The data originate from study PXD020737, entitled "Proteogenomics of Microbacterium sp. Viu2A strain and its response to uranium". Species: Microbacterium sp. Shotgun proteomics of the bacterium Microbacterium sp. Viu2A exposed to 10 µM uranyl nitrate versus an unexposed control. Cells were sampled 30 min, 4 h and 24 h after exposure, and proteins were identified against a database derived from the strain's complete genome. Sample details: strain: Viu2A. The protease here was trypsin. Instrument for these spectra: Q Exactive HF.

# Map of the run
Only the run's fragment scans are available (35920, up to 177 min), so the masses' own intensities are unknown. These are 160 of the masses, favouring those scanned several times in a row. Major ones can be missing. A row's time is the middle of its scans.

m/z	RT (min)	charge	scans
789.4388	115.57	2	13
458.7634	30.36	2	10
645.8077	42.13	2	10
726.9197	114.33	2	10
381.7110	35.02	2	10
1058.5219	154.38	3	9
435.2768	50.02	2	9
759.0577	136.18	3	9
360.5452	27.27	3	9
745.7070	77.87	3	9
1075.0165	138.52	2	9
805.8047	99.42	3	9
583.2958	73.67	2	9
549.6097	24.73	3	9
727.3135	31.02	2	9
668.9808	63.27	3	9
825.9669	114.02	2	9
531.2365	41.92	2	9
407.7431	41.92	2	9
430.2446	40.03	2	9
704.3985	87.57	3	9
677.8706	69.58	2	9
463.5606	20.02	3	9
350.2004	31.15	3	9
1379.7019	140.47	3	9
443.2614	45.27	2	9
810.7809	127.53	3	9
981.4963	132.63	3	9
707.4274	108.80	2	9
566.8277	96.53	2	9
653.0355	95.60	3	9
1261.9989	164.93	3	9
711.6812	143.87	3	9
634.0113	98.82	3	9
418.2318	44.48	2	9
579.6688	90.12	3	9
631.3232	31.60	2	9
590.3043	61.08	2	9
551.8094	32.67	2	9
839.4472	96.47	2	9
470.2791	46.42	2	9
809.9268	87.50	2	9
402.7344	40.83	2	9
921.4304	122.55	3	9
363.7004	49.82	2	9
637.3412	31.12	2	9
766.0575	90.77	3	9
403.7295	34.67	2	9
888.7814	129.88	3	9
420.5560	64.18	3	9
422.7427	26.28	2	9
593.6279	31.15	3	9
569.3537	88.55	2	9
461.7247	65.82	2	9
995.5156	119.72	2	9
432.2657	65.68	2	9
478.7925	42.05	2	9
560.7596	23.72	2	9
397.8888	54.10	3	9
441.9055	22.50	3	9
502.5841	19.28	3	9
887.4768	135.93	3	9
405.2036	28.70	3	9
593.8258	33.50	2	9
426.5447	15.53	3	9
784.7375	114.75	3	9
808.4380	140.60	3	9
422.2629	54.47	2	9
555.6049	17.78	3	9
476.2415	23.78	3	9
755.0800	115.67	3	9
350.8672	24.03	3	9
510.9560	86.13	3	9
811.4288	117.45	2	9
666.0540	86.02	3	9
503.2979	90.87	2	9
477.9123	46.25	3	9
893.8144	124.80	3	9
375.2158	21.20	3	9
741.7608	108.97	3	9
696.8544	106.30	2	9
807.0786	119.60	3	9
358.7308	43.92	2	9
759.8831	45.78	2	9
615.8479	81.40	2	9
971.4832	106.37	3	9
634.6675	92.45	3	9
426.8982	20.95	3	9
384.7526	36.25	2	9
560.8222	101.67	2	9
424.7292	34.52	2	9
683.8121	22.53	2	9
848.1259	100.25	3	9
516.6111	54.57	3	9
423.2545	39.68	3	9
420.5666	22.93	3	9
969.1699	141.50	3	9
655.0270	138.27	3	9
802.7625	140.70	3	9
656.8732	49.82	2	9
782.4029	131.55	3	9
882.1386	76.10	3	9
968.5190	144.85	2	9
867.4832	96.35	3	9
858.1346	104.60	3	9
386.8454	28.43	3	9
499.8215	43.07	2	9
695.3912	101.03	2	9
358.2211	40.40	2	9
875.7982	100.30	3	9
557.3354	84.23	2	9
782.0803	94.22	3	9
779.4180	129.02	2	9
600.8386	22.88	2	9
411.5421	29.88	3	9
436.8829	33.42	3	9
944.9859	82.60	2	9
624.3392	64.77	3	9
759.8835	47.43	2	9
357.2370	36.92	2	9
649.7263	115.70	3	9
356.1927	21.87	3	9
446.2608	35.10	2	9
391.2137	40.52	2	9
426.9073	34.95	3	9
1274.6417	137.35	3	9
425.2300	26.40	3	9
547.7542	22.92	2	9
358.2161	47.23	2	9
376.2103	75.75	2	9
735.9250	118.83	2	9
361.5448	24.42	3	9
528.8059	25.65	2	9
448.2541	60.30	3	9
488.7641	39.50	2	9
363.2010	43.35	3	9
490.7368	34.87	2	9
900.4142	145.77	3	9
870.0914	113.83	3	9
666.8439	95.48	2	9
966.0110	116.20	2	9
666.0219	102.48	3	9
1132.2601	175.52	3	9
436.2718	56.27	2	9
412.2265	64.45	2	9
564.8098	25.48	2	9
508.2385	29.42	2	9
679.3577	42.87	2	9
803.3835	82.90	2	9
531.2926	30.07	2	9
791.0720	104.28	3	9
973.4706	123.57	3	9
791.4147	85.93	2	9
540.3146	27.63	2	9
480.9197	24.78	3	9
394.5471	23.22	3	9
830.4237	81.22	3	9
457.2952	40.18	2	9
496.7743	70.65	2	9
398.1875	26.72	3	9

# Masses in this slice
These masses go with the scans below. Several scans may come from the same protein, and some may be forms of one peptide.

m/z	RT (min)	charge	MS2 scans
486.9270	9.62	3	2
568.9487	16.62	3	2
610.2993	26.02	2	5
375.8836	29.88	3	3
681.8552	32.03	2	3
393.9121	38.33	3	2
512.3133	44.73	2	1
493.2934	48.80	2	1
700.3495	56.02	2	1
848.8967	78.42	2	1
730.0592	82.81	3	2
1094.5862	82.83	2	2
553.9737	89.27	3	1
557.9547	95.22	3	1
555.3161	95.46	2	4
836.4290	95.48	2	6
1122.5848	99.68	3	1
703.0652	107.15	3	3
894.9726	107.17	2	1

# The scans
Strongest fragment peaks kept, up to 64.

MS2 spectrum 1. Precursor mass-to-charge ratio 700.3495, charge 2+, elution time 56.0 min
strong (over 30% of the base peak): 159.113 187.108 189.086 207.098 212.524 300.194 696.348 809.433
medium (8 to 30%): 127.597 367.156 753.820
Candidate peptides:
* SVLVHC(cam)LPEGTTS (fairly confident, 90%)
Source protein: MaoC-like dehydratase (MLI01_08600, A0A4Y4B2G9, Microbacterium maritypicum)
Peak annotations: b7 at 809.433 | b2 at 187.108 | b6 at 696.348 | y2 at 207.098 | a2 at 159.113 | b3 at 300.194 | y2-H2O at 189.086

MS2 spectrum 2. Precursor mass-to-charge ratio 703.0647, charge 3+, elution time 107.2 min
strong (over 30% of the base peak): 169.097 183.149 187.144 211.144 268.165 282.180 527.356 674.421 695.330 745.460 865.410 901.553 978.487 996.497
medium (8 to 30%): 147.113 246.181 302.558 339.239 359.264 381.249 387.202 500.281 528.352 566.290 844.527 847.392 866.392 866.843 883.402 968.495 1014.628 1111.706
Candidate peptides:
* TLDVHESTLPLGVAFPAIVK (confident, 99%)
Source protein: ROK family protein (F6W70_09005, A0AAD3X4Z5, Microbacterium maritypicum)
Peak annotations: y9 at 901.553 | internal-LP-CO at 183.149 | y5 at 527.356 | y7 at 745.460 | y6 at 674.421 | b8-H2O at 865.410 | b9-H2O at 978.487 | internal-PA at 169.097 | internal-PLG at 268.165 | b9 at 996.497 | b6 at 695.330 | a2 at 187.144 | internal-PAI at 282.180 | internal-LP at 211.144 | internal-LPLG at 381.249 | b8 at 883.402 | y8 at 844.527 | internal-AFPA at 387.202 | y2 at 246.181 | y3 at 359.264 | y10 at 1014.628 | b5 at 566.290 | y1 at 147.113

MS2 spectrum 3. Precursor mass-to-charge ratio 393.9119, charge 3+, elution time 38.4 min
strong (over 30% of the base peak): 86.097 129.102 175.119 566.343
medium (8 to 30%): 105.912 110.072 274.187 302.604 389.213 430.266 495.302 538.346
Candidate peptides:
* RLAPGAIAPSVK (fairly confident, 90%)
Source protein: tRNA (Adenine-N1)-methyltransferase (NMQ05_09180, A0ACD4BB60, Microbacterium maritypicum)
Peak annotations: imm L/I at 86.097 | b6 at 566.343 | y1-H2O at 129.102 | y4 at 430.266 | b5 at 495.302 | a6 at 538.346

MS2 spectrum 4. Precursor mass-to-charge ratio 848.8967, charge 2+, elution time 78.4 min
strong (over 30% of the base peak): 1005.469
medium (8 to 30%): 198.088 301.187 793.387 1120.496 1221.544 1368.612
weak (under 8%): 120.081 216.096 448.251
Candidate peptides:
* GTGLFTDPDASETMVR (fairly confident, 90%)
Source protein: tRNA (Adenine-N1)-methyltransferase (NMQ05_09180, A0ACD4BB60, Microbacterium maritypicum)
Peak annotations: y9 at 1005.469 | y11 at 1221.544 | y12 at 1368.612 | y7 at 793.387 | y10 at 1120.496 | b3-H2O at 198.088 | imm F at 120.081 | b3 at 216.096

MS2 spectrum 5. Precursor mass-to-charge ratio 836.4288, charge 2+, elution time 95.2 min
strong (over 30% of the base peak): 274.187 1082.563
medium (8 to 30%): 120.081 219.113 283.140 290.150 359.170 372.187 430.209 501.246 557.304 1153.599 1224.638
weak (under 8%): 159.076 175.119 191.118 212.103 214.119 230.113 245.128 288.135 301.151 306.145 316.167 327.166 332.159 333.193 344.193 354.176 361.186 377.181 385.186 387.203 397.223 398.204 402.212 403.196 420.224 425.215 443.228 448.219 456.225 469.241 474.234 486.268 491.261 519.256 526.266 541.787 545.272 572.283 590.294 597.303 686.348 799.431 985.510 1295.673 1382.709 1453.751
Candidate peptides:
* FAASAAAPWLEAPDVR (confident, 99%)
Source protein: phosphoserine transaminase (F6W70_04055, A0AAD3ZZJ2, Microbacterium maritypicum)
Peak annotations: y9 at 1082.563 | y2 at 274.187 | y10 at 1153.599 | y11 at 1224.638 | b2 at 219.113 | b5-H2O at 430.209 | b6-H2O at 501.246 | y5 at 557.304 | imm F at 120.081 | b4-H2O at 359.170 | b3 at 290.150 | y3-NH3 at 372.187 | y12 at 1295.673 | a2 at 191.118 | internal-AASA at 301.151 | y6 at 686.348 | b6 at 519.256 | y4 at 486.268 | y7 at 799.431 | y13 at 1382.709 | internal-AAS at 230.113 | b5 at 448.219 | y1 at 175.119 | internal-AAS-H2O at 212.103 | y8 at 985.510 | b7-H2O at 572.283 | b4 at 377.181 | y14 at 1453.751 | b7 at 590.294 | internal-PWLE at 526.266 | a6 at 491.261 | a5 at 420.224 | internal-PWLEA at 597.303 | y4-NH3 at 469.241 | internal-AS at 159.076 | internal-AAA at 214.119 | internal-PWL at 397.223 | y9++ at 541.787

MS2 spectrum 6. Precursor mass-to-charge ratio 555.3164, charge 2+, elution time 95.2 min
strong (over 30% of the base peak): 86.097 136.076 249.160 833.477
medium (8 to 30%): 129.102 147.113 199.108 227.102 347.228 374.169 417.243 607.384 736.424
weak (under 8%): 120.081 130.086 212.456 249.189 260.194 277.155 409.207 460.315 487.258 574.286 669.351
Candidate peptides:
* YIPEFLSLK (confident, 99%)
Source protein: phosphoserine transaminase (F6W70_04055, A0AAD3ZZJ2, Microbacterium maritypicum)
Peak annotations: a2 at 249.160 | imm Y at 136.076 | y7 at 833.477 | imm L/I at 86.097 | y5 at 607.384 | internal-PE at 227.102 | internal-PEF at 374.169 | internal-PE-CO at 199.108 | y7++ at 417.243 | y6 at 736.424 | y3 at 347.228 | y1 at 147.113 | y1-H2O at 129.102 | internal-IPEF at 487.258 | internal-PEFLS at 574.286 | y4 at 460.315 | b2 at 277.155 | y2 at 260.194 | y1-NH3 at 130.086 | imm F at 120.081

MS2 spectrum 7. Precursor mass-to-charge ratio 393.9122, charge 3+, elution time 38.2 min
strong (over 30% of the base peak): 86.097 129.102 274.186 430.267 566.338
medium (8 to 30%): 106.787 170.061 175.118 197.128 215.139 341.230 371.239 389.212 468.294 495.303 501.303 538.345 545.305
Same precursor as scan 3 and at about the same time. Recurring here: that scan's b5, b6 and y4.
Candidate peptides:
* RLAPGAIAPSVK (fairly confident, 90%)
Source protein: tRNA (Adenine-N1)-methyltransferase (NMQ05_09180, A0ACD4BB60, Microbacterium maritypicum)
Peak annotations: imm L/I at 86.097 | b6 at 566.338 | y4 at 430.267 | y1-H2O at 129.102 | b5 at 495.303 | y5 at 501.303 | a6 at 538.345 | b3 at 341.230

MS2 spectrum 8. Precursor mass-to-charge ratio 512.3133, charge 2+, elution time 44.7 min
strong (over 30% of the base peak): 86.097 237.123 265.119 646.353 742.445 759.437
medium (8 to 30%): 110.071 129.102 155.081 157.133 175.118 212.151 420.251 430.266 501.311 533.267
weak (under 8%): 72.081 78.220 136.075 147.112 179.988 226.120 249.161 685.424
Candidate peptides:
* LAPGAIAPSVK (confident, 99%)
Source protein: tRNA (Adenine-N1)-methyltransferase (NMQ05_09180, A0ACD4BB60, Microbacterium maritypicum)
Peak annotations: imm L/I at 86.097 | y8 at 742.445 | y4 at 430.266 | y9++ at 420.251 | a2 at 157.133 | y1-H2O at 129.102 | y5 at 501.311 | y1 at 147.112 | y7 at 685.424 | imm V at 72.081 | internal-APG at 226.120

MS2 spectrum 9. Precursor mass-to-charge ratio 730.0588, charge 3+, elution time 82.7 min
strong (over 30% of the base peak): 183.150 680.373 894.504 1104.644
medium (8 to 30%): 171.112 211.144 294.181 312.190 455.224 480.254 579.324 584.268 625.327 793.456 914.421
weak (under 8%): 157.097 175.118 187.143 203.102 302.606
Candidate peptides:
* VAPSGNVETTQPITLTVYAAR (fairly confident, 90%)
Source protein: non-specific serine/threonine protein kinase (PWF71_00155, A0AAJ6AND4, Microbacterium maritypicum)
Peak annotations: y8 at 894.504 | y10 at 1104.644 | y6 at 680.373 | internal-PI-CO at 183.150 | y5 at 579.324 | y7 at 793.456 | y4 at 480.254 | internal-PSGNV at 455.224 | b2 at 171.112 | internal-PIT at 312.190 | internal-PIT-H2O at 294.181 | internal-PSGNVE at 584.268 | internal-PI at 211.144 | b7 at 625.327 | internal-TT at 203.102 | y1 at 175.118

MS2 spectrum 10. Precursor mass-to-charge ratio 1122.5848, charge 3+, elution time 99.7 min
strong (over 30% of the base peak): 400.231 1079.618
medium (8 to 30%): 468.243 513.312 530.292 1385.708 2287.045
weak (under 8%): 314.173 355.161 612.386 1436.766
Candidate peptides:
* LQLANTSDRDATVTLESLDGGQPQEIVIPAGR via the M+1 peak (tentative, 60%)
* something unlisted (tentative, 40%)
Source protein: Large extracellular alpha-helical protein (F6W70_05900, A0AAD3X449, Microbacterium maritypicum), if the peptide is right
Peak annotations: y4 at 400.231 | y10 at 1079.618 | y5 at 513.312 | b13 at 1385.708 | y14 at 1436.766 | internal-PQE at 355.161 | y6 at 612.386

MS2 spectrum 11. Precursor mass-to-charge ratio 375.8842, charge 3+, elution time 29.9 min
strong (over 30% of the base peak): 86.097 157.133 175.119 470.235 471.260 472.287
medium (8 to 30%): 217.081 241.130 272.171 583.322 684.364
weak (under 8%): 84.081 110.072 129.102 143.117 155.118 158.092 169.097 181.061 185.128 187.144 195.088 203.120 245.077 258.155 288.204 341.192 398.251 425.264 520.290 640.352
Candidate peptides:
* AITRPDPSLR (confident, 99%)
Source protein: Dihydroorotate dehydrogenase (quinone) (pyrD, A0AAD3X5C2, Microbacterium maritypicum)
Peak annotations: imm L/I at 86.097 | a2 at 157.133 | y4 at 472.287 | internal-TRPD at 470.235 | y8++ at 471.260 | y1 at 175.119 | y6 at 684.364 | b2 at 185.128 | internal-TR at 258.155 | y1-NH3 at 158.092 | y2 at 288.204

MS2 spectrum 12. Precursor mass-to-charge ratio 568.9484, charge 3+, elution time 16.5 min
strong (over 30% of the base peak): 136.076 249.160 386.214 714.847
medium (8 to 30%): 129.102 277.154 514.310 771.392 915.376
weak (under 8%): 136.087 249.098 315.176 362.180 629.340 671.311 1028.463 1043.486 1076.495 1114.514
Candidate peptides:
* YLASRPSGDEDKPGRG (fairly confident, 90%)
Source protein: PAC2 family protein (PWF71_07655, A0AAJ6AQP2, Microbacterium maritypicum)
Peak annotations: imm Y at 136.076 | a2 at 249.160 | y14++ at 714.847 | y4 at 386.214 | y5 at 514.310 | b2 at 277.154 | y15++ at 771.392 | y11 at 1114.514 | y6++ at 315.176 | b10 at 1076.495 | y6 at 629.340

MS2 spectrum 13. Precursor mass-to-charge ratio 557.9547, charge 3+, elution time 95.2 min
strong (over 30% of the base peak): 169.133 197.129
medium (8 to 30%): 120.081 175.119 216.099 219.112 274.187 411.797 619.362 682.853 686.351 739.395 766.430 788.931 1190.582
Same neutral mass as scan 5, in a different charge state and at about the same time. Recurring here: scan 5's b2, y1, y2 and y6.
Candidate peptides:
* FAASAAAPWLEAPDVR (fairly confident, 90%)
Source protein: phosphoserine transaminase (F6W70_04055, A0AAD3ZZJ2, Microbacterium maritypicum)
Peak annotations: y13-H2O++ at 682.853 | y2 at 274.187 | imm F at 120.081 | y1 at 175.119 | y6 at 686.351 | b2 at 219.112

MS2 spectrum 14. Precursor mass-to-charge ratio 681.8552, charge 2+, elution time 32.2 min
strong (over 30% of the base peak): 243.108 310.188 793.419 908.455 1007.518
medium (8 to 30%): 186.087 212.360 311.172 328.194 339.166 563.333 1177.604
Candidate peptides:
* ANGIVDTEPYRK (confident, 99%)
Source protein: phosphoserine transaminase (F6W70_04055, A0AAD3ZZJ2, Microbacterium maritypicum)
Peak annotations: y8 at 1007.518 | y7 at 908.455 | b3 at 243.108 | y6 at 793.419 | y4 at 563.333 | b2 at 186.087 | y10 at 1177.604 | b4-NH3 at 339.166

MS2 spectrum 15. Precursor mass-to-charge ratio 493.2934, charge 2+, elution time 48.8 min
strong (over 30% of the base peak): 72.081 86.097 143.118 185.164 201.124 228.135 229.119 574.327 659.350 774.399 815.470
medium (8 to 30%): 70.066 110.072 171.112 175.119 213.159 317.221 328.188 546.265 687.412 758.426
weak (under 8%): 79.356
Candidate peptides:
* AVGALTLANR (confident, 99%)
Source protein: DUF58 domain-containing protein (F6W70_12115, A0AAD3ZY18, Microbacterium maritypicum)
Peak annotations: imm V at 72.081 | imm L/I at 86.097 | a2 at 143.118 | y8 at 815.470 | y5 at 574.327 | b3 at 228.135 | y6 at 687.412 | b2 at 171.112 | y1 at 175.119

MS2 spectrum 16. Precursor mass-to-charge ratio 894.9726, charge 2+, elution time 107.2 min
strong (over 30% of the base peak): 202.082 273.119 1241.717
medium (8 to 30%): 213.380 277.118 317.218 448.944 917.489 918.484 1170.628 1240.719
Candidate peptides:
* NSAFEPILGDESVILGK (fairly confident, 90%)
Source protein: Transcriptional repressor LexA (lexA, A0ACD4BA05, Microbacterium maritypicum)
Peak annotations: b2 at 202.082 | b3 at 273.119 | y12 at 1240.719 | y9 at 917.489 | y3 at 317.218 | internal-FE at 277.118

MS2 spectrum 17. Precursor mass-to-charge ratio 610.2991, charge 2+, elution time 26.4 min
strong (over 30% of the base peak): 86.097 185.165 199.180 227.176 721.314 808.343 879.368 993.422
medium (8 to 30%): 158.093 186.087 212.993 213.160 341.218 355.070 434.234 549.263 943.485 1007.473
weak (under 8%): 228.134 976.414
Candidate peptides:
* LLNASGDDGTTR (confident, 99%)
Source protein: non-specific serine/threonine protein kinase (PWF71_00155, A0AAJ6AND4, Microbacterium maritypicum)
Peak annotations: imm L/I at 86.097 | a2 at 199.180 | y8 at 808.343 | y10 at 993.422 | y9 at 879.368 | y7 at 721.314 | b2 at 227.176 | y4 at 434.234 | b3 at 341.218 | y1-NH3 at 158.093 | y5 at 549.263 | internal-NA at 186.087 | internal-LN at 228.134

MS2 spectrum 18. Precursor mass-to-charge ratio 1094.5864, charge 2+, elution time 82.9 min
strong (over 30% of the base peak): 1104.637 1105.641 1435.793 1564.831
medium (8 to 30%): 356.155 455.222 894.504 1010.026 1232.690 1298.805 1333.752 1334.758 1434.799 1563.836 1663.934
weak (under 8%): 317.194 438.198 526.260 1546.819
Candidate peptides:
* VAPSGNVETTQPITLTVYAAR (fairly confident, 90%)
Source protein: non-specific serine/threonine protein kinase (PWF71_00155, A0AAJ6AND4, Microbacterium maritypicum)
Peak annotations: y10 M+1 at 1105.641 | y10 at 1104.637 | internal-PSGNV at 455.222 | y14 at 1563.836 | y13 at 1434.799 | y11 at 1232.690 | internal-PSGN at 356.155 | y12 at 1333.752 | y8 at 894.504 | y3 at 317.194 | y14-NH3 at 1546.819 | b6 at 526.260

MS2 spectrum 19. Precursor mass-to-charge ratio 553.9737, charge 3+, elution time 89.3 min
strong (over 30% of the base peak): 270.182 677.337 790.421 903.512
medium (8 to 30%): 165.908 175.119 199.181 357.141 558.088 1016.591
Candidate peptides:
* ESTGLGVLLITHYTR (fairly confident, 90%)
Source protein: ABC transporter ATP-binding protein (sufC, A0A4Y4BCS2, Microbacterium maritypicum)
Peak annotations: y5 at 677.337 | y6 at 790.421 | internal-LGV at 270.182 | y7 at 903.512 | y8 at 1016.591 | b4-H2O at 357.141 | y1 at 175.119

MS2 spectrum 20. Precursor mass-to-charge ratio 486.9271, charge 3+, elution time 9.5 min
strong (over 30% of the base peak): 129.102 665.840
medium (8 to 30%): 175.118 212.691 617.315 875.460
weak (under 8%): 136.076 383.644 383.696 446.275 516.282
Candidate peptides:
* KPSDRPSSSATVAR (fairly confident, 90%)
Source protein: non-specific serine/threonine protein kinase (PWF71_00155, A0AAJ6AND4, Microbacterium maritypicum)
Peak annotations: y13++ at 665.840 | y12++ at 617.315 | y9 at 875.460 | y1 at 175.118 | y10++ at 516.282 | y4 at 446.275

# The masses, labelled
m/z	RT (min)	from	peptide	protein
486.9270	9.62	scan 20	KPSDRPSSSATVAR	non-specific serine/threonine protein kinase (A0AAJ6AND4)
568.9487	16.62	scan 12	YLASRPSGDEDKPGRG	PAC2 family protein (A0AAJ6AQP2)
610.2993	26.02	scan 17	LLNASGDDGTTR	non-specific serine/threonine protein kinase (A0AAJ6AND4)
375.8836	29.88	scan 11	AITRPDPSLR	pyrD
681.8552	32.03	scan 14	ANGIVDTEPYRK	phosphoserine transaminase (A0AAD3ZZJ2)
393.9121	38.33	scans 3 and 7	RLAPGAIAPSVK	tRNA (Adenine-N1)-methyltransferase (A0ACD4BB60)
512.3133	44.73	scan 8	LAPGAIAPSVK	tRNA (Adenine-N1)-methyltransferase (A0ACD4BB60)
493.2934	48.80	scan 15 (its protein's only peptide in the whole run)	AVGALTLANR	DUF58 domain-containing protein (A0AAD3ZY18) (rests on one peptide)
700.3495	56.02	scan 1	SVLVHC(cam)LPEGTTS	MaoC-like dehydratase (A0A4Y4B2G9)
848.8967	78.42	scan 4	GTGLFTDPDASETMVR	tRNA (Adenine-N1)-methyltransferase (A0ACD4BB60)
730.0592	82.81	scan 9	VAPSGNVETTQPITLTVYAAR	non-specific serine/threonine protein kinase (A0AAJ6AND4)
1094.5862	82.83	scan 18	VAPSGNVETTQPITLTVYAAR	non-specific serine/threonine protein kinase (A0AAJ6AND4)
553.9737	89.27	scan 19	ESTGLGVLLITHYTR	sufC
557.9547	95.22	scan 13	FAASAAAPWLEAPDVR	phosphoserine transaminase (A0AAD3ZZJ2)
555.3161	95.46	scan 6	YIPEFLSLK	phosphoserine transaminase (A0AAD3ZZJ2)
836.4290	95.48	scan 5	FAASAAAPWLEAPDVR	phosphoserine transaminase (A0AAD3ZZJ2)
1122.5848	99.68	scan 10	LQLANTSDRDATVTLESLDGGQPQEIVIPAGR via the M+1 peak (uncertain)	Large extracellular alpha-helical protein (A0AAD3X449), if the peptide is right
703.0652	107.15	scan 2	TLDVHESTLPLGVAFPAIVK	ROK family protein (A0AAD3X4Z5)
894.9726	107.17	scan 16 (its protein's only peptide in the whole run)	NSAFEPILGDESVILGK	lexA (rests on one peptide)

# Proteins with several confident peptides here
- Scans 3, 4, 7 and 8: 3 peptides of tRNA (Adenine-N1)-methyltransferase (NMQ05_09180, A0ACD4BB60, Microbacterium maritypicum). These scans cover residues 227-242 and 269-280 of its 339 residues.
- Scans 5, 6, 13 and 14: 3 peptides of phosphoserine transaminase (F6W70_04055, A0AAD3ZZJ2, Microbacterium maritypicum). These scans cover residues 106-121, 222-230 and 324-335 of its 370 residues.
- Scans 9, 17, 18 and 20: 3 peptides of non-specific serine/threonine protein kinase (PWF71_00155, A0AAJ6AND4, Microbacterium maritypicum). These scans cover residues 251-264, 298-309 and 440-460 of its 577 residues.